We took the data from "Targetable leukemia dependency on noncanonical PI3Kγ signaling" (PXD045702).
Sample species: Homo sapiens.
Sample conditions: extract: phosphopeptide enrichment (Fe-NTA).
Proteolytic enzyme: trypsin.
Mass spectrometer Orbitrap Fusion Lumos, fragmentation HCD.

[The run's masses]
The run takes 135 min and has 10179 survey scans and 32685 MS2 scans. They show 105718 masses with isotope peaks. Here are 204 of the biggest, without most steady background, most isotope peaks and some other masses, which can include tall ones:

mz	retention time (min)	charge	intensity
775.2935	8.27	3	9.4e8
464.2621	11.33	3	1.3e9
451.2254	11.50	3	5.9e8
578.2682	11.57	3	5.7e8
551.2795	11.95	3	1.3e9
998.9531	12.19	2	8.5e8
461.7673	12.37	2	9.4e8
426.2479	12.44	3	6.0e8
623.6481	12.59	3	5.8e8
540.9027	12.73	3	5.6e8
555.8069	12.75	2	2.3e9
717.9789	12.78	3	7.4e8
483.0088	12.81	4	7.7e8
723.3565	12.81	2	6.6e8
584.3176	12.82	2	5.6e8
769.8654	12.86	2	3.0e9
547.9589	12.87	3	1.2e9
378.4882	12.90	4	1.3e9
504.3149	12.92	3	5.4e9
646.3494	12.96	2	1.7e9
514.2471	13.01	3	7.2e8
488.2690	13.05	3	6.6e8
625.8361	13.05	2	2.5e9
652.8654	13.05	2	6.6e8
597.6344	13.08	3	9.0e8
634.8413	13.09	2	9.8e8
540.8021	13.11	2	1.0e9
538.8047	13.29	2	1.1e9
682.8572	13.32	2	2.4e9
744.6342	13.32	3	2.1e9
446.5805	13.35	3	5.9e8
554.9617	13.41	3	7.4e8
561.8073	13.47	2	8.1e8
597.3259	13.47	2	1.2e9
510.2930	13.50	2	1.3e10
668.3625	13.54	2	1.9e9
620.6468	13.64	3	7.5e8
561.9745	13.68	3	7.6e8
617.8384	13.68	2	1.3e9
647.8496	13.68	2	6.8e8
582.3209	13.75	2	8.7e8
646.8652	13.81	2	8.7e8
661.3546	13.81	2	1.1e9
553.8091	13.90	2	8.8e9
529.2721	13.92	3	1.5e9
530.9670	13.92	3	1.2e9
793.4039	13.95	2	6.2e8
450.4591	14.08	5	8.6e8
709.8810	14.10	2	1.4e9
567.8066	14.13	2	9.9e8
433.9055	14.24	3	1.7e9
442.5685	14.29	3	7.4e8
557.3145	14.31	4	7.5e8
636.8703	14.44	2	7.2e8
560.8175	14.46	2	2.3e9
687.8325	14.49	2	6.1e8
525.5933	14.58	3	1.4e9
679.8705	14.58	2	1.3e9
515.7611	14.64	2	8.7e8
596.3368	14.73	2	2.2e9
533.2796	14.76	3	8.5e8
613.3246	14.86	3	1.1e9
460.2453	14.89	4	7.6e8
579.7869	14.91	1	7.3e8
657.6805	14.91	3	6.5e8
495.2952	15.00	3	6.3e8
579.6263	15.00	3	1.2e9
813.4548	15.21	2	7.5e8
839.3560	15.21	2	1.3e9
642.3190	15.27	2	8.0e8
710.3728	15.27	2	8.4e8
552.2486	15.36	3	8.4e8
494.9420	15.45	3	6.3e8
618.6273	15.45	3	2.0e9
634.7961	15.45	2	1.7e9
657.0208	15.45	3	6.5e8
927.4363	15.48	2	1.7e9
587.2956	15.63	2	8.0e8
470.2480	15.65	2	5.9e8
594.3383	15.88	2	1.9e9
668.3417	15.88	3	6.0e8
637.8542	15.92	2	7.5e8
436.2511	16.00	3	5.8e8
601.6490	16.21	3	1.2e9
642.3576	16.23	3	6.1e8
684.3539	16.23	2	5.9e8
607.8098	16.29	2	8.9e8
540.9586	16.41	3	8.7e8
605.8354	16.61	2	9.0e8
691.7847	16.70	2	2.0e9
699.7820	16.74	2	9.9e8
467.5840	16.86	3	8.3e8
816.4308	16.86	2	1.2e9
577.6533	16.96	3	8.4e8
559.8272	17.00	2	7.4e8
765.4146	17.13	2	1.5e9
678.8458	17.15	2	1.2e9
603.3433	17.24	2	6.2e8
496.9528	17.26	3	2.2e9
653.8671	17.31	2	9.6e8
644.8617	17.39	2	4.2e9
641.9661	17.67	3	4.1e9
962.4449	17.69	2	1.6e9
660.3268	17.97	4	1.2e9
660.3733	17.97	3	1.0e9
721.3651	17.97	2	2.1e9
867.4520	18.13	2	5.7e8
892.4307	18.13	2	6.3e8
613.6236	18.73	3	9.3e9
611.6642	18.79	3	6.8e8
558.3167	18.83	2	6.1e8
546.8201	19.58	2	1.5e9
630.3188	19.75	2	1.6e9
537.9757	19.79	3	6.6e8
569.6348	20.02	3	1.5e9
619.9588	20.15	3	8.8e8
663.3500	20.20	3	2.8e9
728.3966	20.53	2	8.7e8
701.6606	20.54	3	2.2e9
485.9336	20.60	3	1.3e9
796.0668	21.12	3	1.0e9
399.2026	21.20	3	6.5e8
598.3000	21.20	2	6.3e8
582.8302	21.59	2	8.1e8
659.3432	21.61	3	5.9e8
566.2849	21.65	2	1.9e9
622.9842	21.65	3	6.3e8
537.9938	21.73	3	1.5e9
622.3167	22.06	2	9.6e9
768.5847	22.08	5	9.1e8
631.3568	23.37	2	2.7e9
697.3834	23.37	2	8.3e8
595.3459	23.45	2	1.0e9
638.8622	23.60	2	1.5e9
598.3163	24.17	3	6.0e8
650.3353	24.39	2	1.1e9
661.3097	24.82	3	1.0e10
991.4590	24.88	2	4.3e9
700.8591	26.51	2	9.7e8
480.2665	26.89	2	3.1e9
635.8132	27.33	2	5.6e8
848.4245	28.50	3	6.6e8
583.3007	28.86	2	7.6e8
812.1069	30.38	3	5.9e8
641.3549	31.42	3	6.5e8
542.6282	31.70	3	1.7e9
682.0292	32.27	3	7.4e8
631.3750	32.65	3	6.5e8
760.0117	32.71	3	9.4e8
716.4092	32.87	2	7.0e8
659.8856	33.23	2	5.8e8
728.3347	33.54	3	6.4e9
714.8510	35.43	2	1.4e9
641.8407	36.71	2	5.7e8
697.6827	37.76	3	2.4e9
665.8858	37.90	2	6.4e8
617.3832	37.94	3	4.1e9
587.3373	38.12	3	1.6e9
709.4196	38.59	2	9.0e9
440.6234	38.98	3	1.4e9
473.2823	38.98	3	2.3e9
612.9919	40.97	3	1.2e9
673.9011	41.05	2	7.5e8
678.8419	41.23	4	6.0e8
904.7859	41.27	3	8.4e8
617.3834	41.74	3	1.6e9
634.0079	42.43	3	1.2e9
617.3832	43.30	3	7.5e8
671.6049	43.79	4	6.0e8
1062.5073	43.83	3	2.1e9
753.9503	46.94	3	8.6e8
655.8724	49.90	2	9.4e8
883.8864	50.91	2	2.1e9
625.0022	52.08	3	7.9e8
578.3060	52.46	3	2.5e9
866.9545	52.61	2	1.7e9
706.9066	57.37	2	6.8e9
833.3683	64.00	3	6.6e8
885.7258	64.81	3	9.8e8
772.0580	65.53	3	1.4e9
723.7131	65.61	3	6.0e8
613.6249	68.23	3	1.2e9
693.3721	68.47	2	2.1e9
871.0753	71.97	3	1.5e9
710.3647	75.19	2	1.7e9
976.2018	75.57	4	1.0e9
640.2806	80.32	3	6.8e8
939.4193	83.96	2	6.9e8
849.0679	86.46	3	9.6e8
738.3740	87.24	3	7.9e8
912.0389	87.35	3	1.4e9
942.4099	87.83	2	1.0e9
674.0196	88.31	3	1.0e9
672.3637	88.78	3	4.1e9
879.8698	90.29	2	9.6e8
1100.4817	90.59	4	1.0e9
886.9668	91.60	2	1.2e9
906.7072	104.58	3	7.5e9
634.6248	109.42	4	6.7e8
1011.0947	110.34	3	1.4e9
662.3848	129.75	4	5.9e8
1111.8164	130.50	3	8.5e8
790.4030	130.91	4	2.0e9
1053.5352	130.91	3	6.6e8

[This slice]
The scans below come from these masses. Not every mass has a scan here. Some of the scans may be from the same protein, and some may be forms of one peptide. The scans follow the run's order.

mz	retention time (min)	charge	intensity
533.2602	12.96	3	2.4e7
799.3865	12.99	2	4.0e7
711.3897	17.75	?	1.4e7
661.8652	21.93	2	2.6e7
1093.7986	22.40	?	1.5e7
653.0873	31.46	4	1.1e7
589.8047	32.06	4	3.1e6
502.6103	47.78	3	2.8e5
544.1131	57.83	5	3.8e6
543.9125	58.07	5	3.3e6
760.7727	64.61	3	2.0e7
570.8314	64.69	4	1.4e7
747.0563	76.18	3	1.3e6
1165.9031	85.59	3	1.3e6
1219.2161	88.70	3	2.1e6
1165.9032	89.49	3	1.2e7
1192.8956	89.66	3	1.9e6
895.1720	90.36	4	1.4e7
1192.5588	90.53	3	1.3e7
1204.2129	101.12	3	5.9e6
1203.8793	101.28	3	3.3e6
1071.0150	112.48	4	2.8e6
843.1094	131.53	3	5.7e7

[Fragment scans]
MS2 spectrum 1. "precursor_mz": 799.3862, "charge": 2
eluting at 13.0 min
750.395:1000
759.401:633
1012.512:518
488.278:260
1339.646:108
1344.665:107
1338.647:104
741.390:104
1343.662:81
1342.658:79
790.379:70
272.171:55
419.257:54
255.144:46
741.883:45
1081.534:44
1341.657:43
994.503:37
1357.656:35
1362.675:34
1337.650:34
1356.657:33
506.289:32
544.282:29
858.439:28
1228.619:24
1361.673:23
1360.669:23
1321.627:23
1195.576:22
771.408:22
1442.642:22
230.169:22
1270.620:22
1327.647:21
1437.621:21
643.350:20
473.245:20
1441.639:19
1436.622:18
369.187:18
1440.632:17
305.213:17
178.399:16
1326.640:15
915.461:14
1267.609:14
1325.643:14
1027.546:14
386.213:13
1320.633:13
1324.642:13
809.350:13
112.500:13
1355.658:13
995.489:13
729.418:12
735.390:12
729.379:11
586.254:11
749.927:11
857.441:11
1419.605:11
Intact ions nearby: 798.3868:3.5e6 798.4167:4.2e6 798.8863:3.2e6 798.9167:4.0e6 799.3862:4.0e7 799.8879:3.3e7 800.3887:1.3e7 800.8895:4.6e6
Candidate sequences:
* [+304.2071]-NS[+79.9663]PGSQVASNPR: almost certain
From: 5'-3' exoribonuclease 2 (XRN2, Q9H0D6)
Interpreted peaks:
750.395:1000 <prec-H3PO4²⁺>
759.401:633 <n/a>
1012.512:518 <y10>
488.278:260 <b2-H3PO4>
1339.646:108 <n/a>
1344.665:107 <n/a>
1338.647:104 <n/a>
741.390:104 <n/a>
1343.662:81 <n/a>
1342.658:79 <n/a>
790.379:70 <prec-H2O²⁺>
272.171:55 <y2>
419.257:54 <b1>
255.144:46 <y2-NH3>
741.883:45 <n/a>
1081.534:44 <y11-H3PO4>
1341.657:43 <n/a>
994.503:37 <y10-H2O>
1357.656:35 <n/a>
1362.675:34 <n/a>
1337.650:34 <n/a>
1356.657:33 <n/a>
506.289:32 <n/a>
544.282:29 <y5>
858.439:28 <y8>
1228.619:24 <b10-H3PO4>
1361.673:23 <n/a>
1360.669:23 <n/a>
1321.627:23 <n/a>
1195.576:22 <n/a>
771.408:22 <y7>
1442.642:22 <n/a>
230.169:22 <n/a>
1270.620:22 <n/a>
1327.647:21 <n/a>
1437.621:21 <n/a>
643.350:20 <y6>
473.245:20 <y4>
1441.639:19 <n/a>
1436.622:18 <n/a>
369.187:18 <y3-NH3>
1440.632:17 <n/a>
305.213:17 <intact tag>
178.399:16 <n/a>
1326.640:15 <n/a>
915.461:14 <y9>
1267.609:14 <n/a>
1325.643:14 <n/a>
1027.546:14 <b8-H3PO4>
386.213:13 <y3>
1320.633:13 <n/a>
1324.642:13 <n/a>
809.350:13 <b5-H2O>
112.500:13 <n/a>
1355.658:13 <n/a>
995.489:13 <y10-NH3>
729.418:12 <n/a>
735.390:12 <n/a>
729.379:11 <b5-H3PO4>
586.254:11 <b2>
749.927:11 <n/a>
857.441:11 <b6-H3PO4>
1419.605:11 <n/a>

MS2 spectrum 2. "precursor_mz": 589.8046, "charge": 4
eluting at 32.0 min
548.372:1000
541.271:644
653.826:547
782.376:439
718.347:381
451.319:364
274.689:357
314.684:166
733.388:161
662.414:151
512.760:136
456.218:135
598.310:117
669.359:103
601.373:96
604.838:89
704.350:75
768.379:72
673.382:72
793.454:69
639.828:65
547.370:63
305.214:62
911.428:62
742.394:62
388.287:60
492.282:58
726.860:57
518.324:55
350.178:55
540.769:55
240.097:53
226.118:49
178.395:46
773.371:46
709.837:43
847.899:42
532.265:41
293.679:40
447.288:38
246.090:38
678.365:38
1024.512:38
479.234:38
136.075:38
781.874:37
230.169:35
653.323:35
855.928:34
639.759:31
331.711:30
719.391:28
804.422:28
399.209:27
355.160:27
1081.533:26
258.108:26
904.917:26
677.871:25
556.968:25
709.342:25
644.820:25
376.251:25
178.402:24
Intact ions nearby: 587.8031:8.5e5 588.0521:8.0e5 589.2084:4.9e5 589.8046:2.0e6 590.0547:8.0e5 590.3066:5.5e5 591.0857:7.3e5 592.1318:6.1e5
Candidate sequences:
* [+304.2071]-ARS[+79.9663]PDLGPQEQMNPK[+304.2071]: almost certain
From: Zinc finger and SCAN domain-containing protein 29 (ZSCAN29, Q8IWY8)
Interpreted peaks:
548.372:1000 <y2>
541.271:644 <b7²⁺>
653.826:547 <b9²⁺>
782.376:439 <b11²⁺>
718.347:381 <b10²⁺>
451.319:364 <y1>
274.689:357 <y2²⁺>
314.684:166 <n/a>
733.388:161 <b11-H3PO4²⁺>
662.414:151 <y3>
512.760:136 <b6²⁺>
456.218:135 <b5²⁺>
598.310:117 <n/a>
669.359:103 <b10-H3PO4²⁺>
601.373:96 <b3-H3PO4>
604.838:89 <b9-H3PO4²⁺>
704.350:75 <n/a>
768.379:72 <n/a>
673.382:72 <n/a>
793.454:69 <y4>
639.828:65 <n/a>
547.370:63 <n/a>
305.214:62 <intact tag>
911.428:62 <b5>
742.394:62 <n/a>
388.287:60 <n/a>
492.282:58 <b7-H3PO4²⁺>
726.860:57 <n/a>
518.324:55 <n/a>
350.178:55 <b3²⁺>
540.769:55 <n/a>
240.097:53 <int. QE-H2O>
226.118:49 <int. PQ>
178.395:46 <n/a>
773.371:46 <b11-H2O²⁺>
709.837:43 <b10-NH3²⁺>
847.899:42 <b12²⁺>
532.265:41 <b7-H2O²⁺>
293.679:40 <n/a>
447.288:38 <n/a>
246.090:38 <int. MN>
678.365:38 <n/a>
1024.512:38 <b6>
479.234:38 <n/a>
136.075:38 <n/a>
781.874:37 <n/a>
230.169:35 <n/a>
653.323:35 <n/a>
855.928:34 <b13-H3PO4²⁺>
639.759:31 <n/a>
331.711:30 <y3²⁺>
719.391:28 <n/a>
804.422:28 <n/a>
399.209:27 <n/a>
355.160:27 <int. PQE>
1081.533:26 <b7>
258.108:26 <int. QE>
904.917:26 <b13²⁺>
677.871:25 <n/a>
556.968:25 <n/a>
709.342:25 <b10-H2O²⁺>
644.820:25 <b9-H2O²⁺>
376.251:25 <b1>
178.402:24 <n/a>

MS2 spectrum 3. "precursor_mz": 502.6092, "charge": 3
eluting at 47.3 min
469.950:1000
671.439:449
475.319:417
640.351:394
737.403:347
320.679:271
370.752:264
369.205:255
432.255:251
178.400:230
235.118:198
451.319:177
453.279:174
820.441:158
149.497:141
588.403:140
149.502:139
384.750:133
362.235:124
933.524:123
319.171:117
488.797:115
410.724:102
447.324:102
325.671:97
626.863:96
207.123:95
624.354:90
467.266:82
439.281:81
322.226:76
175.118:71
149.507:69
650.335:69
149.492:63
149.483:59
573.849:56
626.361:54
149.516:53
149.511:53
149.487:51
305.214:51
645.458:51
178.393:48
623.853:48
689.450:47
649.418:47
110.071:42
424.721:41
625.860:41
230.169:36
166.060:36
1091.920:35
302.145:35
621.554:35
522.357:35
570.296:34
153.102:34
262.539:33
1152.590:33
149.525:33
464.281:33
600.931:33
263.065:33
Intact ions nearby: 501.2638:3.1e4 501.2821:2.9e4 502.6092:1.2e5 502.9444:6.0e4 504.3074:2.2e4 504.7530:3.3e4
Candidate sequences:
* [+304.2071]-GILT[+79.9663]PHALGSR: almost certain
From: 5'-3' exoribonuclease 2 (XRN2, Q9H0D6)
Interpreted peaks:
469.950:1000 <prec-H3PO4³⁺>
671.439:449 <b4-H3PO4>
475.319:417 <b2>
640.351:394 <y6>
737.403:347 <y7>
320.679:271 <y6²⁺>
370.752:264 <n/a>
369.205:255 <y7²⁺>
432.255:251 <y4>
178.400:230 <n/a>
235.118:198 <int. PH>
451.319:177 <n/a>
453.279:174 <b6-H3PO4²⁺>
820.441:158 <y8-H3PO4>
149.497:141 <n/a>
588.403:140 <b3>
149.502:139 <n/a>
384.750:133 <n/a>
362.235:124 <b1>
933.524:123 <y9-H3PO4>
319.171:117 <y3>
488.797:115 <b7-H3PO4²⁺>
410.724:102 <y8-H3PO4²⁺>
447.324:102 <a2>
325.671:97 <n/a>
626.863:96 <n/a>
207.123:95 <int. PH-CO>
624.354:90 <n/a>
467.266:82 <y9-H3PO4²⁺>
439.281:81 <n/a>
322.226:76 <n/a>
175.118:71 <y1>
149.507:69 <n/a>
650.335:69 <n/a>
149.492:63 <n/a>
149.483:59 <n/a>
573.849:56 <b9-H3PO4²⁺>
626.361:54 <n/a>
149.516:53 <n/a>
149.511:53 <n/a>
149.487:51 <n/a>
305.214:51 <intact tag>
645.458:51 <n/a>
178.393:48 <n/a>
623.853:48 <n/a>
689.450:47 <n/a>
649.418:47 <n/a>
110.071:42 <immonium H>
424.721:41 <n/a>
625.860:41 <n/a>
230.169:36 <n/a>
166.060:36 <n/a>
1091.920:35 <n/a>
302.145:35 <y3-NH3>
621.554:35 <n/a>
522.357:35 <n/a>
570.296:34 <n/a>
153.102:34 <n/a>
262.539:33 <n/a>
1152.590:33 <n/a>
149.525:33 <n/a>
464.281:33 <n/a>
600.931:33 <n/a>
263.065:33 <n/a>

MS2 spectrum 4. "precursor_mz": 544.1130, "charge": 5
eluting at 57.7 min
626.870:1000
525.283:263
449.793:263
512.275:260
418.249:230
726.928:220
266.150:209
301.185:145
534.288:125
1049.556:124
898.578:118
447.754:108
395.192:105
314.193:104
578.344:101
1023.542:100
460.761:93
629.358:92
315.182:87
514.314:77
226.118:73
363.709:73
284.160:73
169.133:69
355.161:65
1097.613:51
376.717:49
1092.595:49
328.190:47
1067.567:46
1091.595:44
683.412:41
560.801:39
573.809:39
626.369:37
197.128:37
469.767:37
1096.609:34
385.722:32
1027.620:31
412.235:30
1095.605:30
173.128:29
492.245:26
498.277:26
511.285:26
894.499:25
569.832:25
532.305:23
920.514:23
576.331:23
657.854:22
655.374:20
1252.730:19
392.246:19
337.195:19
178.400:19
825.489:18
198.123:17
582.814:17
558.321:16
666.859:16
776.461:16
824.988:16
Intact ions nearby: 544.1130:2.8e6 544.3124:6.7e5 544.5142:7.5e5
Candidate sequences:
* [+304.2071]-LNFDVSSPNGILLFREASK[+304.2071] via the M+1 peak: about even
From: Ran-binding protein 17 (RANBP17, Q9H2T7), if the peptide is right
Interpreted peaks:
626.870:1000 <n/a>
525.283:263 <n/a>
449.793:263 <n/a>
512.275:260 <n/a>
418.249:230 <n/a>
726.928:220 <n/a>
266.150:209 <n/a>
301.185:145 <n/a>
534.288:125 <n/a>
1049.556:124 <b7-H2O>
898.578:118 <n/a>
447.754:108 <n/a>
395.192:105 <n/a>
314.193:104 <n/a>
578.344:101 <n/a>
1023.542:100 <n/a>
460.761:93 <n/a>
629.358:92 <n/a>
315.182:87 <n/a>
514.314:77 <n/a>
226.118:73 <n/a>
363.709:73 <n/a>
284.160:73 <n/a>
169.133:69 <n/a>
355.161:65 <n/a>
1097.613:51 <n/a>
376.717:49 <n/a>
1092.595:49 <y17²⁺>
328.190:47 <n/a>
1067.567:46 <b7>
1091.595:44 <n/a>
683.412:41 <n/a>
560.801:39 <n/a>
573.809:39 <n/a>
626.369:37 <n/a>
197.128:37 <n/a>
469.767:37 <n/a>
1096.609:34 <n/a>
385.722:32 <n/a>
1027.620:31 <n/a>
412.235:30 <n/a>
1095.605:30 <n/a>
173.128:29 <n/a>
492.245:26 <n/a>
498.277:26 <n/a>
511.285:26 <n/a>
894.499:25 <n/a>
569.832:25 <n/a>
532.305:23 <n/a>
920.514:23 <n/a>
576.331:23 <n/a>
657.854:22 <n/a>
655.374:20 <n/a>
1252.730:19 <n/a>
392.246:19 <n/a>
337.195:19 <n/a>
178.400:19 <n/a>
825.489:18 <y12²⁺ iso1>
198.123:17 <n/a>
582.814:17 <n/a>
558.321:16 <n/a>
666.859:16 <n/a>
776.461:16 <y11²⁺>
824.988:16 <y12²⁺>

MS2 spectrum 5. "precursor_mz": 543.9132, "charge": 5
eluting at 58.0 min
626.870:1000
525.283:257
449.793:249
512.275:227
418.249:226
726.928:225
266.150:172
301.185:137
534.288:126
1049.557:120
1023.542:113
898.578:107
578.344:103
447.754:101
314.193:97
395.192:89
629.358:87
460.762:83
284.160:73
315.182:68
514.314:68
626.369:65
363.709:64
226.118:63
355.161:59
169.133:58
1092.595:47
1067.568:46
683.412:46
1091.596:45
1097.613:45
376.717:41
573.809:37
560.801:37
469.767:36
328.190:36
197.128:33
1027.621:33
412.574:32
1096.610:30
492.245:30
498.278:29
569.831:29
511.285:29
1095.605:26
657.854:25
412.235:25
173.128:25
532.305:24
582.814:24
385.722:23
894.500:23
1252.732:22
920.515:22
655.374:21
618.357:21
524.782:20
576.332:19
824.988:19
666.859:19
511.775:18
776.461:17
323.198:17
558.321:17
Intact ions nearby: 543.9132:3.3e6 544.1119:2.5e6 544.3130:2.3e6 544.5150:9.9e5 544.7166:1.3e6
Candidate sequences:
* [+304.2071]-LNFDVSSPNGILLFREASK[+304.2071]: about even
From: Ran-binding protein 17 (RANBP17, Q9H2T7), if the peptide is right
Interpreted peaks:
626.870:1000 <n/a>
525.283:257 <n/a>
449.793:249 <n/a>
512.275:227 <n/a>
418.249:226 <n/a>
726.928:225 <n/a>
266.150:172 <n/a>
301.185:137 <n/a>
534.288:126 <n/a>
1049.557:120 <b7-H2O>
1023.542:113 <n/a>
898.578:107 <n/a>
578.344:103 <n/a>
447.754:101 <n/a>
314.193:97 <n/a>
395.192:89 <n/a>
629.358:87 <n/a>
460.762:83 <n/a>
284.160:73 <n/a>
315.182:68 <n/a>
514.314:68 <n/a>
626.369:65 <n/a>
363.709:64 <n/a>
226.118:63 <n/a>
355.161:59 <n/a>
169.133:58 <n/a>
1092.595:47 <y17²⁺>
1067.568:46 <b7>
683.412:46 <n/a>
1091.596:45 <n/a>
1097.613:45 <n/a>
376.717:41 <n/a>
573.809:37 <n/a>
560.801:37 <n/a>
469.767:36 <n/a>
328.190:36 <n/a>
197.128:33 <n/a>
1027.621:33 <n/a>
412.574:32 <n/a>
1096.610:30 <n/a>
492.245:30 <n/a>
498.278:29 <n/a>
569.831:29 <n/a>
511.285:29 <n/a>
1095.605:26 <n/a>
657.854:25 <n/a>
412.235:25 <n/a>
173.128:25 <n/a>
532.305:24 <n/a>
582.814:24 <n/a>
385.722:23 <n/a>
894.500:23 <n/a>
1252.732:22 <n/a>
920.515:22 <n/a>
655.374:21 <n/a>
618.357:21 <n/a>
524.782:20 <n/a>
576.332:19 <n/a>
824.988:19 <y12²⁺>
666.859:19 <n/a>
511.775:18 <n/a>
776.461:17 <y11²⁺>
323.198:17 <n/a>
558.321:17 <n/a>

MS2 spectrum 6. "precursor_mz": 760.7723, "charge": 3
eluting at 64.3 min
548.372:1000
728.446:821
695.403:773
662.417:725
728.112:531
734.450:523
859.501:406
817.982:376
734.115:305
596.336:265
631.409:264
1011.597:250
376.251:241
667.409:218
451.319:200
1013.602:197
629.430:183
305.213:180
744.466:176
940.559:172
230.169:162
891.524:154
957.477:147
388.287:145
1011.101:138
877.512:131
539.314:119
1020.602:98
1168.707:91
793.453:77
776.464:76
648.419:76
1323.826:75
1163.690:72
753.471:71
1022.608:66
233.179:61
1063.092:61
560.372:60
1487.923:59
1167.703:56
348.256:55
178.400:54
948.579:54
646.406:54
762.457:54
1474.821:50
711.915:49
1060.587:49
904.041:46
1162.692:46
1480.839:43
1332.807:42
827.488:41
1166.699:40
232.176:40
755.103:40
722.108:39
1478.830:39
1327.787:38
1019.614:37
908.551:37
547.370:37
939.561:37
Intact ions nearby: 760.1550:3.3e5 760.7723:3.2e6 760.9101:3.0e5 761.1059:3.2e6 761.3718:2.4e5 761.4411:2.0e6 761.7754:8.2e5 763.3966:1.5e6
Candidate sequences:
* [+304.2071]-AYGVPVK[+304.2071]PMT[+79.9663]PK[+304.2071]: almost certain
From: Cyclin-dependent kinase 10 (CDK10, Q15131)
Interpreted peaks:
548.372:1000 <y2>
728.446:821 <prec-H3PO4³⁺ iso1>
695.403:773 <b4>
662.417:725 <b7²⁺>
728.112:531 <prec-H3PO4³⁺>
734.450:523 <n/a>
859.501:406 <y5-H3PO4>
817.982:376 <b10-H3PO4²⁺>
734.115:305 <n/a>
596.336:265 <b3>
631.409:264 <y3-H3PO4>
1011.597:250 <n/a>
376.251:241 <b1>
667.409:218 <a4>
451.319:200 <y1>
1013.602:197 <n/a>
629.430:183 <int. PVK[+304.2071]>
305.213:180 <intact tag>
744.466:176 <y8-H3PO4²⁺>
940.559:172 <n/a>
230.169:162 <n/a>
891.524:154 <b6>
957.477:147 <y5>
388.287:145 <n/a>
1011.101:138 <n/a>
877.512:131 <n/a>
539.314:119 <b2>
1020.602:98 <n/a>
1168.707:91 <n/a>
793.453:77 <y8²⁺>
776.464:76 <b9²⁺>
648.419:76 <n/a>
1323.826:75 <b7>
1163.690:72 <n/a>
753.471:71 <n/a>
1022.608:66 <n/a>
233.179:61 <n/a>
1063.092:61 <n/a>
560.372:60 <n/a>
1487.923:59 <y8-H3PO4>
1167.703:56 <n/a>
348.256:55 <a1>
178.400:54 <n/a>
948.579:54 <n/a>
646.406:54 <y6-H3PO4²⁺>
762.457:54 <y4-H3PO4>
1474.821:50 <n/a>
711.915:49 <n/a>
1060.587:49 <n/a>
904.041:46 <y11-H3PO4²⁺>
1162.692:46 <n/a>
1480.839:43 <n/a>
1332.807:42 <n/a>
827.488:41 <n/a>
1166.699:40 <n/a>
232.176:40 <n/a>
755.103:40 <n/a>
722.108:39 <n/a>
1478.830:39 <n/a>
1327.787:38 <n/a>
1019.614:37 <n/a>
908.551:37 <n/a>
547.370:37 <n/a>
939.561:37 <n/a>

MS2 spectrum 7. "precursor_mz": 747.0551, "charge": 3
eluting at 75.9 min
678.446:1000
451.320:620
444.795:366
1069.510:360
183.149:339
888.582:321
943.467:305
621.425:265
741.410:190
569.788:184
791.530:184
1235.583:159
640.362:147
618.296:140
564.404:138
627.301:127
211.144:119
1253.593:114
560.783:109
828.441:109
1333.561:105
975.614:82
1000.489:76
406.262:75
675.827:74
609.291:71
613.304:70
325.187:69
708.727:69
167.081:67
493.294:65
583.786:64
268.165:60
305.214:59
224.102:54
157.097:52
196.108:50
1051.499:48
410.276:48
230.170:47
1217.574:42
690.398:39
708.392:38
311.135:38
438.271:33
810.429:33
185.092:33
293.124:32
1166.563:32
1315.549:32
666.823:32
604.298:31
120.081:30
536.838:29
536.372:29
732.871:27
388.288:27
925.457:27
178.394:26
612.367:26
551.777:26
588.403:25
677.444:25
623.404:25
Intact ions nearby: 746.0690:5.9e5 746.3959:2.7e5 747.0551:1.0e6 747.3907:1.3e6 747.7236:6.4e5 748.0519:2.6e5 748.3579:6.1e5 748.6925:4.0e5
Candidate sequences:
* [+304.2071]-TSFTSDGS[+79.9663]PSPLGGIK[+304.2071]: almost certain
From: 5'-3' exoribonuclease 2 (XRN2, Q9H0D6)
Interpreted peaks:
678.446:1000 <y4>
451.320:620 <y1>
444.795:366 <y6²⁺>
1069.510:360 <b8-H3PO4>
183.149:339 <int. PL-CO>
888.582:321 <y6>
943.467:305 <b6>
621.425:265 <y3>
741.410:190 <b4>
569.788:184 <n/a>
791.530:184 <y5>
1235.583:159 <n/a>
640.362:147 <b3>
618.296:140 <n/a>
564.404:138 <y2>
627.301:127 <n/a>
211.144:119 <int. PL>
1253.593:114 <b10-H3PO4>
560.783:109 <n/a>
828.441:109 <b5>
1333.561:105 <b10-H2O>
975.614:82 <y7>
1000.489:76 <b7>
406.262:75 <b1>
675.827:74 <n/a>
609.291:71 <n/a>
613.304:70 <n/a>
325.187:69 <int. PLGG>
708.727:69 <n/a>
167.081:67 <int. PS-H2O>
493.294:65 <b2>
583.786:64 <n/a>
268.165:60 <int. PLG>
305.214:59 <intact tag>
224.102:54 <n/a>
157.097:52 <int. PS-CO>
196.108:50 <n/a>
1051.499:48 <n/a>
410.276:48 <n/a>
230.170:47 <n/a>
1217.574:42 <n/a>
690.398:39 <n/a>
708.392:38 <n/a>
311.135:38 <n/a>
438.271:33 <int. PLGGI>
810.429:33 <b5-H2O>
185.092:33 <int. PS>
293.124:32 <n/a>
1166.563:32 <b9-H3PO4>
1315.549:32 <n/a>
666.823:32 <n/a>
604.298:31 <n/a>
120.081:30 <immonium F>
536.838:29 <y8²⁺>
536.372:29 <n/a>
732.871:27 <n/a>
388.288:27 <n/a>
925.457:27 <b6-H2O>
178.394:26 <n/a>
612.367:26 <a3>
551.777:26 <n/a>
588.403:25 <n/a>
677.444:25 <n/a>
623.404:25 <n/a>

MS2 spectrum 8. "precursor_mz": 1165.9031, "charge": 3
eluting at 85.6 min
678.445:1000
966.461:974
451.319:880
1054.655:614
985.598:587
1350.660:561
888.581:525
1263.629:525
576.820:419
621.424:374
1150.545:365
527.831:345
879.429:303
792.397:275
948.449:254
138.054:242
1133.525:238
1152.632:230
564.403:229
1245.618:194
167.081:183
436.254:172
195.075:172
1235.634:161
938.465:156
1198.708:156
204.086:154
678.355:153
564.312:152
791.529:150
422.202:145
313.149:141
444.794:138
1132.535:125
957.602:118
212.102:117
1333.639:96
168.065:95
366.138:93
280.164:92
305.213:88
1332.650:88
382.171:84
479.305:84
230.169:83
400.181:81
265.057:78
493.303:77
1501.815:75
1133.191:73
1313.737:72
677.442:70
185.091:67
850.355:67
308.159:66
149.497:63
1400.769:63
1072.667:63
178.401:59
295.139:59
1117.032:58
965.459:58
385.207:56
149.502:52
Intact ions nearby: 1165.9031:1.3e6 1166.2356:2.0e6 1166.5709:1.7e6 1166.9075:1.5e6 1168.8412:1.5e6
Relative to scan 7, the neutral mass is about 1256.54 Da heavier. The peaks in common include scan 7's y1, y2, y3, y4, y5, y6 and y6²⁺.
Candidate sequences:
* [+304.2071]-MQNNSSPSISPNTSFTSDGSPS[+79.9663]PLGGIK[+304.2071]: almost certain
From: 5'-3' exoribonuclease 2 (XRN2, Q9H0D6)
Interpreted peaks:
678.445:1000 <y4>
966.461:974 <b6>
451.319:880 <y1>
1054.655:614 <y8-H3PO4>
985.598:587 <n/a>
1350.660:561 <b10>
888.581:525 <y6>
1263.629:525 <b9>
576.820:419 <y8²⁺>
621.424:374 <y3>
1150.545:365 <b8>
527.831:345 <y8-H3PO4²⁺>
879.429:303 <b5>
792.397:275 <b4>
948.449:254 <b6-H2O>
138.054:242 <n/a>
1133.525:238 <b8-NH3>
1152.632:230 <y8>
564.403:229 <y2>
1245.618:194 <b9-H2O>
167.081:183 <int. SP-H2O>
436.254:172 <b1>
195.075:172 <n/a>
1235.634:161 <a9>
938.465:156 <a6>
1198.708:156 <y10-H3PO4>
204.086:154 <n/a>
678.355:153 <b3>
564.312:152 <b2>
791.529:150 <y5>
422.202:145 <n/a>
313.149:141 <int. PNT>
444.794:138 <y6²⁺>
1132.535:125 <b8-H2O>
957.602:118 <y7-H3PO4>
212.102:117 <int. PN>
1333.639:96 <b10-NH3>
168.065:95 <n/a>
366.138:93 <n/a>
280.164:92 <n/a>
305.213:88 <intact tag>
1332.650:88 <b10-H2O>
382.171:84 <n/a>
479.305:84 <y7-H3PO4²⁺>
230.169:83 <n/a>
400.181:81 <int. SPNT>
265.057:78 <int. PS[+79.9663]>
493.303:77 <n/a>
1501.815:75 <y13-H3PO4>
1133.191:73 <n/a>
1313.737:72 <y11-H3PO4>
677.442:70 <n/a>
185.091:67 <int. SP>
850.355:67 <n/a>
308.159:66 <n/a>
149.497:63 <n/a>
1400.769:63 <y12-H3PO4>
1072.667:63 <n/a>
178.401:59 <n/a>
295.139:59 <int. PNT-H2O>
1117.032:58 <y19²⁺>
965.459:58 <n/a>
385.207:56 <int. SPSI>
149.502:52 <n/a>

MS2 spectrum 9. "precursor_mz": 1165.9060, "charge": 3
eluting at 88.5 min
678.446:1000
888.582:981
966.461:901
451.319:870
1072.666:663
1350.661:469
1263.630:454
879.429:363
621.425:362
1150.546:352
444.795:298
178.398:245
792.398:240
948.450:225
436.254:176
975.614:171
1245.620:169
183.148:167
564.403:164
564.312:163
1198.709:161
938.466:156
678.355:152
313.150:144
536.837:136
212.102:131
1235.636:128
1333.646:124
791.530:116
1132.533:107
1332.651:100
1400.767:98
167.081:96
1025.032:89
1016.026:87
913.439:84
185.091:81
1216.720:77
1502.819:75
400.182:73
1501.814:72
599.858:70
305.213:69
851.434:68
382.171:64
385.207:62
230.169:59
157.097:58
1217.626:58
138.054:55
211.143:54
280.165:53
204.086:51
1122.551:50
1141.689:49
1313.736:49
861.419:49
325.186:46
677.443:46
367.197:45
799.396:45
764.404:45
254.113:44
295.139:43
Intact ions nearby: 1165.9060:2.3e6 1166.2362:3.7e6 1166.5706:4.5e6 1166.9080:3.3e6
Same precursor as scan 8, but 3 min later. A modification may sit on another residue here, which would move the fragments between the two sites. Recurring here: scan 8's b10, y1, y2, y3, y4, y5, y6 and y6²⁺.
Candidate sequences:
* [+304.2071]-MQNNSSPSISPNTSFTSDGS[+79.9663]PSPLGGIK[+304.2071]: almost certain
From: 5'-3' exoribonuclease 2 (XRN2, Q9H0D6)
Interpreted peaks:
678.446:1000 <y4>
888.582:981 <y6>
966.461:901 <b6>
451.319:870 <y1>
1072.666:663 <y8>
1350.661:469 <b10>
1263.630:454 <b9>
879.429:363 <b5>
621.425:362 <y3>
1150.546:352 <b8>
444.795:298 <y6²⁺>
178.398:245 <n/a>
792.398:240 <b4>
948.450:225 <b6-H2O>
436.254:176 <b1>
975.614:171 <y7>
1245.620:169 <b9-H2O>
183.148:167 <int. PL-CO>
564.403:164 <y2>
564.312:163 <b2>
1198.709:161 <y10-H3PO4>
938.466:156 <a6>
678.355:152 <b3>
313.150:144 <int. PNT>
536.837:136 <y8²⁺>
212.102:131 <int. PN>
1235.636:128 <a9>
1333.646:124 <b10-NH3>
791.530:116 <y5>
1132.533:107 <b8-H2O>
1332.651:100 <b10-H2O>
1400.767:98 <y12-H3PO4>
167.081:96 <int. SP-H2O>
1025.032:89 <n/a>
1016.026:87 <n/a>
913.439:84 <n/a>
185.091:81 <int. SP>
1216.720:77 <n/a>
1502.819:75 <y13-H3PO4 iso1>
400.182:73 <int. SPNT>
1501.814:72 <y13-H3PO4>
599.858:70 <y10-H3PO4²⁺>
305.213:69 <intact tag>
851.434:68 <a5>
382.171:64 <n/a>
385.207:62 <int. SPSI>
230.169:59 <n/a>
157.097:58 <int. SP-CO>
1217.626:58 <n/a>
138.054:55 <n/a>
211.143:54 <int. PL>
280.165:53 <n/a>
204.086:51 <n/a>
1122.551:50 <a8>
1141.689:49 <y9-H3PO4>
1313.736:49 <y11-H3PO4>
861.419:49 <b5-H2O>
325.186:46 <int. PLGG>
677.443:46 <n/a>
367.197:45 <n/a>
799.396:45 <n/a>
764.404:45 <a4>
254.113:44 <n/a>
295.139:43 <int. PNT-H2O>

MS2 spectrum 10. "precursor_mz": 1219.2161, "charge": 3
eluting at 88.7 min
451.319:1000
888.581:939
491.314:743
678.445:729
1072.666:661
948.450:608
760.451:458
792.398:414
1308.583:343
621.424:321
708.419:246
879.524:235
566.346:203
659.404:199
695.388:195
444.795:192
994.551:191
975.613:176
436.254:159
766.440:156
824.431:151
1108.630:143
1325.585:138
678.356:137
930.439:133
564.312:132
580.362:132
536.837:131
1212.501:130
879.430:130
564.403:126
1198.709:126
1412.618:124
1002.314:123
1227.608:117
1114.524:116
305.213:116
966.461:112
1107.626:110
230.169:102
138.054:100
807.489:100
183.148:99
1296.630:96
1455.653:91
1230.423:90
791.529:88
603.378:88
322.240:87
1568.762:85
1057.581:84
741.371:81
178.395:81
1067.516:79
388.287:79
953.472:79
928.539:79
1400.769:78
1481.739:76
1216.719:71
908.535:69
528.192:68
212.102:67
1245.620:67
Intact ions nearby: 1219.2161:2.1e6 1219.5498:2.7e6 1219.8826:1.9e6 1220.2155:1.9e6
Candidate sequences:
* [+304.2071]-MQNNSS[+79.9663]PSIS[+79.9663]PNTSFTSDGS[+79.9663]PSPLGGIK[+304.2071]: less likely
* [+304.2071]-MQNNSS[+79.9663]PSIS[+79.9663]PNTSFTS[+79.9663]DGSPSPLGGIK[+304.2071]: less likely
* [+304.2071]-MQNNSS[+79.9663]PS[+79.9663]ISPNTSFTSDGS[+79.9663]PSPLGGIK[+304.2071]: less likely
* [+304.2071]-MQNNSS[+79.9663]PS[+79.9663]ISPNTSFTS[+79.9663]DGSPSPLGGIK[+304.2071]: less likely
Same sequence; the site is what is uncertain.
From: 5'-3' exoribonuclease 2 (XRN2, Q9H0D6), if the peptide is right
Interpreted peaks, taking the likeliest candidate:
451.319:1000 <y1>
888.581:939 <y6>
491.314:743 <n/a>
678.445:729 <y4>
1072.666:661 <y8>
948.450:608 <b6-H3PO4>
760.451:458 <n/a>
792.398:414 <b4>
1308.583:343 <n/a>
621.424:321 <y3>
708.419:246 <n/a>
879.524:235 <n/a>
566.346:203 <n/a>
659.404:199 <n/a>
695.388:195 <n/a>
444.795:192 <y6²⁺>
994.551:191 <n/a>
975.613:176 <y7>
436.254:159 <b1>
766.440:156 <n/a>
824.431:151 <n/a>
1108.630:143 <n/a>
1325.585:138 <b9-H2O>
678.356:137 <b3>
930.439:133 <n/a>
564.312:132 <b2>
580.362:132 <n/a>
536.837:131 <y8²⁺>
1212.501:130 <b8-H2O>
879.430:130 <b5>
564.403:126 <y2>
1198.709:126 <y10-H3PO4>
1412.618:124 <b10-H3PO4>
1002.314:123 <n/a>
1227.608:117 <n/a>
1114.524:116 <n/a>
305.213:116 <intact tag>
966.461:112 <n/a>
1107.626:110 <n/a>
230.169:102 <n/a>
138.054:100 <n/a>
807.489:100 <n/a>
183.148:99 <n/a>
1296.630:96 <n/a>
1455.653:91 <n/a>
1230.423:90 <n/a>
791.529:88 <y5>
603.378:88 <n/a>
322.240:87 <n/a>
1568.762:85 <n/a>
1057.581:84 <n/a>
741.371:81 <n/a>
178.395:81 <n/a>
1067.516:79 <n/a>
388.287:79 <n/a>
953.472:79 <n/a>
928.539:79 <n/a>
1400.769:78 <y12-H3PO4>
1481.739:76 <n/a>
1216.719:71 <n/a>
908.535:69 <n/a>
528.192:68 <n/a>
212.102:67 <int. PN>
1245.620:67 <b9-H3PO4>

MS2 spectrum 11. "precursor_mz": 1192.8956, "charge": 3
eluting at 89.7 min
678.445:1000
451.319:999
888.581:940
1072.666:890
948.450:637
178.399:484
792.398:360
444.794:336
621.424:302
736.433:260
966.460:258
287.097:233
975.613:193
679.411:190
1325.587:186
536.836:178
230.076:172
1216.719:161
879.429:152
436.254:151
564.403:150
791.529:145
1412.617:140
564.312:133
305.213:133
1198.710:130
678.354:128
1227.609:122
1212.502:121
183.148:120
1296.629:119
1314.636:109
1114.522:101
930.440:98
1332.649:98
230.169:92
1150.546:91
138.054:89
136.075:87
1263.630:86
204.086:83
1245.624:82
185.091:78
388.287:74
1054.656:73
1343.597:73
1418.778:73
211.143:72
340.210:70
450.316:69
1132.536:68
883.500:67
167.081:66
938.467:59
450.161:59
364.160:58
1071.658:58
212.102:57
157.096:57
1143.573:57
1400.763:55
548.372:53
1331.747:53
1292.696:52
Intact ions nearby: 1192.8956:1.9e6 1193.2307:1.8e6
Candidate sequences:
* [+304.2071]-MQNNSSPSIS[+79.9663]PNTS[+79.9663]FTSDGSPSPLGGIK[+304.2071] via the M+1 peak: less likely
* [+304.2071]-MQNNSS[+79.9663]PSISPNTS[+79.9663]FTSDGSPSPLGGIK[+304.2071] via the M+1 peak: less likely
* [+304.2071]-MQNNSSPSIS[+79.9663]PNT[+79.9663]SFTSDGSPSPLGGIK[+304.2071] via the M+1 peak: less likely
* [+304.2071]-MQNNSS[+79.9663]PSIS[+79.9663]PNTSFTSDGSPSPLGGIK[+304.2071] via the M+1 peak: less likely
Same sequence; the site is what is uncertain.
From: 5'-3' exoribonuclease 2 (XRN2, Q9H0D6), if the peptide is right
Interpreted peaks, taking the likeliest candidate:
678.445:1000 <y4>
451.319:999 <y1>
888.581:940 <y6>
1072.666:890 <y8>
948.450:637 <b6-H2O>
178.399:484 <n/a>
792.398:360 <b4>
444.794:336 <y6²⁺>
621.424:302 <y3>
736.433:260 <n/a>
966.460:258 <b6>
287.097:233 <n/a>
975.613:193 <y7>
679.411:190 <n/a>
1325.587:186 <n/a>
536.836:178 <y8²⁺>
230.076:172 <n/a>
1216.719:161 <y10>
879.429:152 <b5>
436.254:151 <b1>
564.403:150 <y2>
791.529:145 <y5>
1412.617:140 <b10-H2O>
564.312:133 <b2>
305.213:133 <intact tag>
1198.710:130 <y10-H2O>
678.354:128 <b3>
1227.609:122 <n/a>
1212.502:121 <n/a>
183.148:120 <int. PL-CO>
1296.629:119 <n/a>
1314.636:109 <n/a>
1114.522:101 <n/a>
930.440:98 <n/a>
1332.649:98 <b10-H3PO4>
230.169:92 <n/a>
1150.546:91 <b8>
138.054:89 <n/a>
136.075:87 <n/a>
1263.630:86 <b9>
204.086:83 <n/a>
1245.624:82 <b9-H2O>
185.091:78 <int. SP>
388.287:74 <n/a>
1054.656:73 <y8-H2O>
1343.597:73 <n/a>
1418.778:73 <y12>
211.143:72 <int. PL>
340.210:70 <n/a>
450.316:69 <n/a>
1132.536:68 <b8-H2O>
883.500:67 <n/a>
167.081:66 <int. SP-H2O>
938.467:59 <a6>
450.161:59 <n/a>
364.160:58 <n/a>
1071.658:58 <n/a>
212.102:57 <int. PN>
157.096:57 <int. SP-CO>
1143.573:57 <n/a>
1400.763:55 <y12-H2O>
548.372:53 <n/a>
1331.747:53 <y11>
1292.696:52 <n/a>

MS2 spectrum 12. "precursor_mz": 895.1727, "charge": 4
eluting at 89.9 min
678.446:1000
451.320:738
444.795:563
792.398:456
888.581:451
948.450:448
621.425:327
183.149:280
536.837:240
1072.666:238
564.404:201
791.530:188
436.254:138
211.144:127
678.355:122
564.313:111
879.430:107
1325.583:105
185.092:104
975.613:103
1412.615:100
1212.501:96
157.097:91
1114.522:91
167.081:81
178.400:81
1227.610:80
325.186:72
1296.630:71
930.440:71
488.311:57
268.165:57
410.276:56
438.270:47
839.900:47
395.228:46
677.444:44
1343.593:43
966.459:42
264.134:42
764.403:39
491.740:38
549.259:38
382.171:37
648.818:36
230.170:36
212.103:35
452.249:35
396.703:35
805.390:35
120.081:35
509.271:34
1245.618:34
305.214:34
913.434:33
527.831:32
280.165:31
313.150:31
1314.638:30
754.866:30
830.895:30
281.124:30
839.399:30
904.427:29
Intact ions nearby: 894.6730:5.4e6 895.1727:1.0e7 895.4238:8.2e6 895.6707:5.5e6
Candidate sequences:
* [+304.2071]-MQNNSS[+79.9663]PSIS[+79.9663]PNTSFTSDGSPSPLGGIK[+304.2071] via the M+2 peak: about even
* [+304.2071]-MQNNSSPS[+79.9663]IS[+79.9663]PNTSFTSDGSPSPLGGIK[+304.2071] via the M+2 peak: less likely
* [+304.2071]-MQNNSS[+79.9663]PSISPNTSFTSDGS[+79.9663]PSPLGGIK[+304.2071] via the M+2 peak: less likely
* [+304.2071]-MQNNSS[+79.9663]PSISPNTS[+79.9663]FTSDGSPSPLGGIK[+304.2071] via the M+2 peak: less likely
Same sequence; the site is what is uncertain.
From: 5'-3' exoribonuclease 2 (XRN2, Q9H0D6), if the peptide is right
Interpreted peaks, taking the likeliest candidate:
678.446:1000 <y4>
451.320:738 <y1>
444.795:563 <y6²⁺>
792.398:456 <b4>
888.581:451 <y6>
948.450:448 <b6-H3PO4>
621.425:327 <y3>
183.149:280 <int. PL-CO>
536.837:240 <y8²⁺>
1072.666:238 <y8>
564.404:201 <y2>
791.530:188 <y5>
436.254:138 <b1>
211.144:127 <int. PL>
678.355:122 <b3>
564.313:111 <b2>
879.430:107 <b5>
1325.583:105 <b9-H2O>
185.092:104 <int. PS>
975.613:103 <y7>
1412.615:100 <b10-H3PO4>
1212.501:96 <b8-H2O>
157.097:91 <int. PS-CO>
1114.522:91 <n/a>
167.081:81 <int. PS-H2O>
178.400:81 <n/a>
1227.610:80 <n/a>
325.186:72 <int. PLGG>
1296.630:71 <n/a>
930.440:71 <n/a>
488.311:57 <y7²⁺>
268.165:57 <int. PLG>
410.276:56 <n/a>
438.270:47 <int. PLGGI>
839.900:47 <n/a>
395.228:46 <int. PSPL>
677.444:44 <n/a>
1343.593:43 <b9>
966.459:42 <n/a>
264.134:42 <n/a>
764.403:39 <a4>
491.740:38 <n/a>
549.259:38 <n/a>
382.171:37 <n/a>
648.818:36 <n/a>
230.170:36 <n/a>
212.103:35 <int. PN>
452.249:35 <int. PSPLG>
396.703:35 <n/a>
805.390:35 <n/a>
120.081:35 <immonium F>
509.271:34 <int. PSPLGG>
1245.618:34 <b9-H3PO4>
305.214:34 <intact tag>
913.434:33 <n/a>
527.831:32 <y8-H2O²⁺>
280.165:31 <n/a>
313.150:31 <int. PNT>
1314.638:30 <n/a>
754.866:30 <n/a>
830.895:30 <n/a>
281.124:30 <n/a>
839.399:30 <n/a>
904.427:29 <n/a>

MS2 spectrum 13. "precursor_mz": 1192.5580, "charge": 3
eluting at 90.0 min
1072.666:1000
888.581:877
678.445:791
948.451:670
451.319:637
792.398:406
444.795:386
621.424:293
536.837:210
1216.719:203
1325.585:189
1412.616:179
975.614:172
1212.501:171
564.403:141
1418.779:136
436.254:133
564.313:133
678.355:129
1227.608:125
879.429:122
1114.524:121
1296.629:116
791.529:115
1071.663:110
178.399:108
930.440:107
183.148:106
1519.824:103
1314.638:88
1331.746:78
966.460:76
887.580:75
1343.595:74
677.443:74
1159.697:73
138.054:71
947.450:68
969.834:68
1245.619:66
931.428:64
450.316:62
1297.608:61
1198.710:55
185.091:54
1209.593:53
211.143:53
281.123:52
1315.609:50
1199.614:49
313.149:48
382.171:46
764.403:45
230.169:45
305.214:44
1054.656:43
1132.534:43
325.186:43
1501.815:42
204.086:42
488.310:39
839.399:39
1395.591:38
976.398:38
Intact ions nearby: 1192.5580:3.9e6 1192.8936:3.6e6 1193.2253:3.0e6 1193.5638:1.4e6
Against scan 9, the neutral mass is about 79.96 Da heavier. Recurring here: that scan's y3, y4, y5, y6, y6²⁺, y7, y8 and y8²⁺. Shifted by that mass: that scan's b9 to 1343.595.
Candidate sequences:
* [+304.2071]-MQNNSS[+79.9663]PSIS[+79.9663]PNTSFTSDGSPSPLGGIK[+304.2071]: more likely than not
* [+304.2071]-MQNNSSPS[+79.9663]IS[+79.9663]PNTSFTSDGSPSPLGGIK[+304.2071]: less likely
* [+304.2071]-MQNNSS[+79.9663]PSISPNTS[+79.9663]FTSDGSPSPLGGIK[+304.2071]: less likely
Same sequence; the site is what is uncertain.
From: 5'-3' exoribonuclease 2 (XRN2, Q9H0D6)
Interpreted peaks, taking the likeliest candidate:
1072.666:1000 <y8>
888.581:877 <y6>
678.445:791 <y4>
948.451:670 <b6-H3PO4>
451.319:637 <y1>
792.398:406 <b4>
444.795:386 <y6²⁺>
621.424:293 <y3>
536.837:210 <y8²⁺>
1216.719:203 <y10>
1325.585:189 <b9-H2O>
1412.616:179 <b10-H3PO4>
975.614:172 <y7>
1212.501:171 <b8-H2O>
564.403:141 <y2>
1418.779:136 <y12>
436.254:133 <b1>
564.313:133 <b2>
678.355:129 <b3>
1227.608:125 <n/a>
879.429:122 <b5>
1114.524:121 <n/a>
1296.629:116 <n/a>
791.529:115 <y5>
1071.663:110 <n/a>
178.399:108 <n/a>
930.440:107 <n/a>
183.148:106 <int. PL-CO>
1519.824:103 <y13>
1314.638:88 <n/a>
1331.746:78 <y11>
966.460:76 <n/a>
887.580:75 <n/a>
1343.595:74 <b9>
677.443:74 <n/a>
1159.697:73 <y9>
138.054:71 <n/a>
947.450:68 <n/a>
969.834:68 <n/a>
1245.619:66 <b9-H3PO4>
931.428:64 <n/a>
450.316:62 <n/a>
1297.608:61 <n/a>
1198.710:55 <y10-H2O>
185.091:54 <int. PS>
1209.593:53 <n/a>
211.143:53 <int. PL>
281.123:52 <n/a>
1315.609:50 <a9>
1199.614:49 <n/a>
313.149:48 <int. PNT>
382.171:46 <n/a>
764.403:45 <a4>
230.169:45 <n/a>
305.214:44 <intact tag>
1054.656:43 <y8-H2O>
1132.534:43 <b8-H3PO4>
325.186:43 <int. PLGG>
1501.815:42 <y13-H2O>
204.086:42 <n/a>
488.310:39 <y7²⁺>
839.399:39 <n/a>
1395.591:38 <n/a>
976.398:38 <n/a>

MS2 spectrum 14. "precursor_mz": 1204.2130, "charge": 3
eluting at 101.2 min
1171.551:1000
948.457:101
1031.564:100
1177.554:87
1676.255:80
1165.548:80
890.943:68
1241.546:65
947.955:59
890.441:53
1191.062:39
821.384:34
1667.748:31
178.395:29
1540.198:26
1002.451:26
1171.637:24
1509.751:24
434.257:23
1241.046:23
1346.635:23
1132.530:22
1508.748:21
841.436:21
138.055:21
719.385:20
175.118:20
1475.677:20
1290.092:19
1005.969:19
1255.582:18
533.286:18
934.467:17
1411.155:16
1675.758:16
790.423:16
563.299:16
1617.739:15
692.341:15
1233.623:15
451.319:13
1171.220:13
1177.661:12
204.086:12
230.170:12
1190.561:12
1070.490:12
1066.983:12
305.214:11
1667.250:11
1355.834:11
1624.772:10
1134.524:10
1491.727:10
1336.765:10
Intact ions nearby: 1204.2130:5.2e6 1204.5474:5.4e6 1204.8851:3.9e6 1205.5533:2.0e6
Candidate sequences:
* [+304.2071]-EEEEIS[+79.9663]ELQEDDRDQ[+0.9840]FSDQLASVGMLGR: more likely than not
* [+304.2071]-EEEEIS[+79.9663]ELQEDDRDQFSDQLASVGMLGR via the M+1 peak: less likely
The 1 Da shift has two readings: isotope or deamidation.
From: Exportin-4 (XPO4, Q9C0E2)
Interpreted peaks, taking the likeliest candidate:
1171.551:1000 <prec-H3PO4³⁺>
948.457:101 <y17²⁺>
1031.564:100 <y10>
1177.554:87 <n/a>
1676.255:80 <n/a>
1165.548:80 <n/a>
890.943:68 <y16²⁺>
1241.546:65 <b18-H3PO4²⁺>
947.955:59 <n/a>
890.441:53 <n/a>
1191.062:39 <y21²⁺>
821.384:34 <b4>
1667.748:31 <n/a>
178.395:29 <n/a>
1540.198:26 <y27-H3PO4²⁺>
1002.451:26 <b14-H3PO4²⁺>
1171.637:24 <n/a>
1509.751:24 <y14>
434.257:23 <b1>
1241.046:23 <n/a>
1346.635:23 <y24-H3PO4²⁺>
1132.530:22 <b7-H3PO4>
1508.748:21 <n/a>
841.436:21 <n/a>
138.055:21 <n/a>
719.385:20 <y7>
175.118:20 <y1>
1475.677:20 <y26-H3PO4²⁺>
1290.092:19 <y23-H3PO4²⁺>
1005.969:19 <y18²⁺>
1255.582:18 <y22²⁺>
533.286:18 <y5>
934.467:17 <b5>
1411.155:16 <y25-H3PO4²⁺>
1675.758:16 <n/a>
790.423:16 <y8>
563.299:16 <b2>
1617.739:15 <b11-H3PO4>
692.341:15 <b3>
1233.623:15 <y12>
451.319:13 <n/a>
1171.220:13 <n/a>
1177.661:12 <n/a>
204.086:12 <n/a>
230.170:12 <n/a>
1190.561:12 <n/a>
1070.490:12 <y19²⁺>
1066.983:12 <b15-H3PO4²⁺>
305.214:11 <intact tag>
1667.250:11 <n/a>
1355.834:11 <n/a>
1624.772:10 <y15>
1134.524:10 <y20²⁺>
1491.727:10 <y14-H2O>
1336.765:10 <n/a>

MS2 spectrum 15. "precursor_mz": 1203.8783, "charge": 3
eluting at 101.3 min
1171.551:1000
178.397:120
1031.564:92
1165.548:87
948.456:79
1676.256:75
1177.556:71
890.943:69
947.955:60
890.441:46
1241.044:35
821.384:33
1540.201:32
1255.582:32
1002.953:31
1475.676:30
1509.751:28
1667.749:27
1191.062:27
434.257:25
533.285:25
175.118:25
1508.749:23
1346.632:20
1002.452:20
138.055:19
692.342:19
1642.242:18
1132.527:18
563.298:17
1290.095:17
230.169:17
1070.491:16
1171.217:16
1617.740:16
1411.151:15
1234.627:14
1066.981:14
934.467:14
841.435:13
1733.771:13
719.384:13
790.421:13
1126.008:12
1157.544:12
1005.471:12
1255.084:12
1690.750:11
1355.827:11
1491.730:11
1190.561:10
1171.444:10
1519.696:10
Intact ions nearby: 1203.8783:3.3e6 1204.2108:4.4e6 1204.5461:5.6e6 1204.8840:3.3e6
Candidate sequences:
* [+304.2071]-EEEEIS[+79.9663]ELQEDDRDQFSDQLASVGMLGR: almost certain
From: Exportin-4 (XPO4, Q9C0E2)
Interpreted peaks:
1171.551:1000 <n/a>
178.397:120 <n/a>
1031.564:92 <y10>
1165.548:87 <n/a>
948.456:79 <y17²⁺ iso1>
1676.256:75 <n/a>
1177.556:71 <n/a>
890.943:69 <y16²⁺ iso1>
947.955:60 <y17²⁺>
890.441:46 <y16²⁺>
1241.044:35 <b18-H3PO4²⁺>
821.384:33 <b4>
1540.201:32 <n/a>
1255.582:32 <y22²⁺ iso1>
1002.953:31 <b14-H3PO4²⁺ iso1>
1475.676:30 <n/a>
1509.751:28 <y14 iso1>
1667.749:27 <n/a>
1191.062:27 <y21²⁺ iso1>
434.257:25 <b1>
533.285:25 <y5>
175.118:25 <y1>
1508.749:23 <y14>
1346.632:20 <n/a>
1002.452:20 <b14-H3PO4²⁺>
138.055:19 <n/a>
692.342:19 <b3>
1642.242:18 <n/a>
1132.527:18 <b7-H3PO4>
563.298:17 <b2>
1290.095:17 <n/a>
230.169:17 <n/a>
1070.491:16 <n/a>
1171.217:16 <prec-H3PO4³⁺>
1617.740:16 <b11-H3PO4>
1411.151:15 <n/a>
1234.627:14 <n/a>
1066.981:14 <n/a>
934.467:14 <b5>
841.435:13 <n/a>
1733.771:13 <n/a>
719.384:13 <y7>
790.421:13 <y8>
1126.008:12 <n/a>
1157.544:12 <n/a>
1005.471:12 <y18²⁺>
1255.084:12 <y22²⁺>
1690.750:11 <n/a>
1355.827:11 <n/a>
1491.730:11 <y14-NH3>
1190.561:10 <y21²⁺>
1171.444:10 <n/a>
1519.696:10 <n/a>

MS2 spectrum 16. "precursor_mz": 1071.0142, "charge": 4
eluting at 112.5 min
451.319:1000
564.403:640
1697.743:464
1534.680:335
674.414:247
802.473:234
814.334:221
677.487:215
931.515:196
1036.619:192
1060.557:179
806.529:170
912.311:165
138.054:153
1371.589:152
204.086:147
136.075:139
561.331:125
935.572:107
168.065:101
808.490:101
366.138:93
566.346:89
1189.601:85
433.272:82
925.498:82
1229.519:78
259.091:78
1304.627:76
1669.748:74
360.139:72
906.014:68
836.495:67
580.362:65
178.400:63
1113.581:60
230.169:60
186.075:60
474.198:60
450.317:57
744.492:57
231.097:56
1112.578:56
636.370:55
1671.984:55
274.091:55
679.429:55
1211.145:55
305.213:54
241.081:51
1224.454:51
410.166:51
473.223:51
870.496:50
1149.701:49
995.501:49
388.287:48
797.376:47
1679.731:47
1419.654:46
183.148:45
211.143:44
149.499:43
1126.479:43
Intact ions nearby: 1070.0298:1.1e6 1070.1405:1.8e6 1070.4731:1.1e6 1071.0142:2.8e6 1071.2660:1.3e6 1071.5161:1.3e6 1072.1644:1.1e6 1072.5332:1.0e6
Candidate sequences: no confident match

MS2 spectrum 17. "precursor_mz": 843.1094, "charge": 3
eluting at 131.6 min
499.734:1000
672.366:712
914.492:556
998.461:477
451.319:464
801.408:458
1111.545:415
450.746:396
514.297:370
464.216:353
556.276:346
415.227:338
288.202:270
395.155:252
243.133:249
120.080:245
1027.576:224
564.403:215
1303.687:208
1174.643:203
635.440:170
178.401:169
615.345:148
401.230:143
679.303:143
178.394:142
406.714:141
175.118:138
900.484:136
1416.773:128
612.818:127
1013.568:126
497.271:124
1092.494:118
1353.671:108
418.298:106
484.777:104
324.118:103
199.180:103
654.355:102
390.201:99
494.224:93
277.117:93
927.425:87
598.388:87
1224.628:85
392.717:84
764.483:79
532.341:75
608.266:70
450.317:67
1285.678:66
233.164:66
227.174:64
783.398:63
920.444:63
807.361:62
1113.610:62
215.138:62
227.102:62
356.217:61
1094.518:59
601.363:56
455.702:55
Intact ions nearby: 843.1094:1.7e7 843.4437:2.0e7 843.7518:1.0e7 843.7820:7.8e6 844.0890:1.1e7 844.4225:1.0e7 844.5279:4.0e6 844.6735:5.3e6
Candidate sequences:
* [+304.2071]-LNS[+79.9663]NNALIEFLLEGTPEIR: almost certain
From: Conserved oligomeric Golgi complex subunit 3 (COG3, Q96JB2)
Interpreted peaks:
499.734:1000 <n/a>
672.366:712 <y6>
914.492:556 <y8>
998.461:477 <b6>
451.319:464 <n/a>
801.408:458 <y7>
1111.545:415 <b7>
450.746:396 <n/a>
514.297:370 <y4>
464.216:353 <n/a>
556.276:346 <n/a>
415.227:338 <n/a>
288.202:270 <y2>
395.155:252 <n/a>
243.133:249 <int. IE>
120.080:245 <immonium F>
1027.576:224 <y9>
564.403:215 <n/a>
1303.687:208 <y11>
1174.643:203 <y10>
635.440:170 <n/a>
178.401:169 <n/a>
615.345:148 <y5>
401.230:143 <n/a>
679.303:143 <n/a>
178.394:142 <n/a>
406.714:141 <n/a>
175.118:138 <y1>
900.484:136 <b6-H3PO4>
1416.773:128 <y12>
612.818:127 <n/a>
1013.568:126 <b7-H3PO4>
497.271:124 <y4-NH3>
1092.494:118 <n/a>
1353.671:108 <b9>
418.298:106 <b1>
484.777:104 <n/a>
324.118:103 <n/a>
199.180:103 <int. LI-CO>
654.355:102 <y6-H2O>
390.201:99 <int. IEF>
494.224:93 <n/a>
277.117:93 <int. EF>
927.425:87 <b5>
598.388:87 <n/a>
1224.628:85 <b8>
392.717:84 <n/a>
764.483:79 <n/a>
532.341:75 <b2>
608.266:70 <n/a>
450.317:67 <n/a>
1285.678:66 <y11-H2O>
233.164:66 <n/a>
227.174:64 <int. LI>
783.398:63 <y7-H2O>
920.444:63 <n/a>
807.361:62 <n/a>
1113.610:62 <n/a>
215.138:62 <int. IE-CO>
227.102:62 <int. PE>
356.217:61 <int. LIE>
1094.518:59 <b7-NH3>
601.363:56 <b3-H3PO4>
455.702:55 <n/a>

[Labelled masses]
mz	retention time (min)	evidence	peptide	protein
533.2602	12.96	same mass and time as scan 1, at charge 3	[+304.2071]-NS[+79.9663]PGSQVASNPR	XRN2
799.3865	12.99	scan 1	[+304.2071]-NS[+79.9663]PGSQVASNPR	XRN2
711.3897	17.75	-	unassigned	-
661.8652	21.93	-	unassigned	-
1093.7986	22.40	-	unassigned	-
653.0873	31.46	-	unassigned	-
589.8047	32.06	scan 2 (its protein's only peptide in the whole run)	[+304.2071]-ARS[+79.9663]PDLGPQEQMNPK[+304.2071]	ZSCAN29 (rests on one peptide)
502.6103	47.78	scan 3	[+304.2071]-GILT[+79.9663]PHALGSR	XRN2
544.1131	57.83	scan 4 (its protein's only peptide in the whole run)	[+304.2071]-LNFDVSSPNGILLFREASK[+304.2071] via the M+1 peak (uncertain)	RANBP17, if the peptide is right (rests on one peptide)
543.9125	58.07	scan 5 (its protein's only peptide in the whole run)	[+304.2071]-LNFDVSSPNGILLFREASK[+304.2071] (uncertain)	RANBP17, if the peptide is right (rests on one peptide)
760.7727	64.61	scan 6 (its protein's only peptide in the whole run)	[+304.2071]-AYGVPVK[+304.2071]PMT[+79.9663]PK[+304.2071]	CDK10 (rests on one peptide)
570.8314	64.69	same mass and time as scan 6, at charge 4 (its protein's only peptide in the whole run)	[+304.2071]-AYGVPVK[+304.2071]PMT[+79.9663]PK[+304.2071]	CDK10 (rests on one peptide)
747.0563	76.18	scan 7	[+304.2071]-TSFTSDGS[+79.9663]PSPLGGIK[+304.2071]	XRN2
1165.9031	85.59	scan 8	[+304.2071]-MQNNSSPSISPNTSFTSDGSPS[+79.9663]PLGGIK[+304.2071]	XRN2
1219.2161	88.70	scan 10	[+304.2071]-MQNNSS[+79.9663]PSIS[+79.9663]PNTSFTSDGS[+79.9663]PSPLGGIK[+304.2071] (only a guess)	XRN2, if the peptide is right
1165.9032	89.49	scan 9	[+304.2071]-MQNNSSPSISPNTSFTSDGS[+79.9663]PSPLGGIK[+304.2071]	XRN2
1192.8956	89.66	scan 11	[+304.2071]-MQNNSSPSIS[+79.9663]PNTS[+79.9663]FTSDGSPSPLGGIK[+304.2071] via the M+1 peak (only a guess)	XRN2, if the peptide is right
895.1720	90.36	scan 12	[+304.2071]-MQNNSS[+79.9663]PSIS[+79.9663]PNTSFTSDGSPSPLGGIK[+304.2071] via the M+2 peak (uncertain)	XRN2, if the peptide is right
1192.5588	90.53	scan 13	[+304.2071]-MQNNSS[+79.9663]PSIS[+79.9663]PNTSFTSDGSPSPLGGIK[+304.2071] (site uncertain)	XRN2
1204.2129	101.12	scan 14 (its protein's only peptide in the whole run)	[+304.2071]-EEEEIS[+79.9663]ELQEDDRDQ[+0.9840]FSDQLASVGMLGR (uncertain)	XPO4 (rests on one peptide)
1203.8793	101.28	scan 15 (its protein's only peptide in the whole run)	[+304.2071]-EEEEIS[+79.9663]ELQEDDRDQFSDQLASVGMLGR	XPO4 (rests on one peptide)
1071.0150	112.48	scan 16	unassigned	-
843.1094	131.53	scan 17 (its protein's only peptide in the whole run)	[+304.2071]-LNS[+79.9663]NNALIEFLLEGTPEIR	COG3 (rests on one peptide)

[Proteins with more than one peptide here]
- Scans 1, 3, 7, 8, 9 and 13: 4 peptides of 5'-3' exoribonuclease 2 (XRN2, Q9H0D6). These scans cover residues 436-458 and 466-493 of its 950 residues. Scans 10, 11 and 12 may belong here too.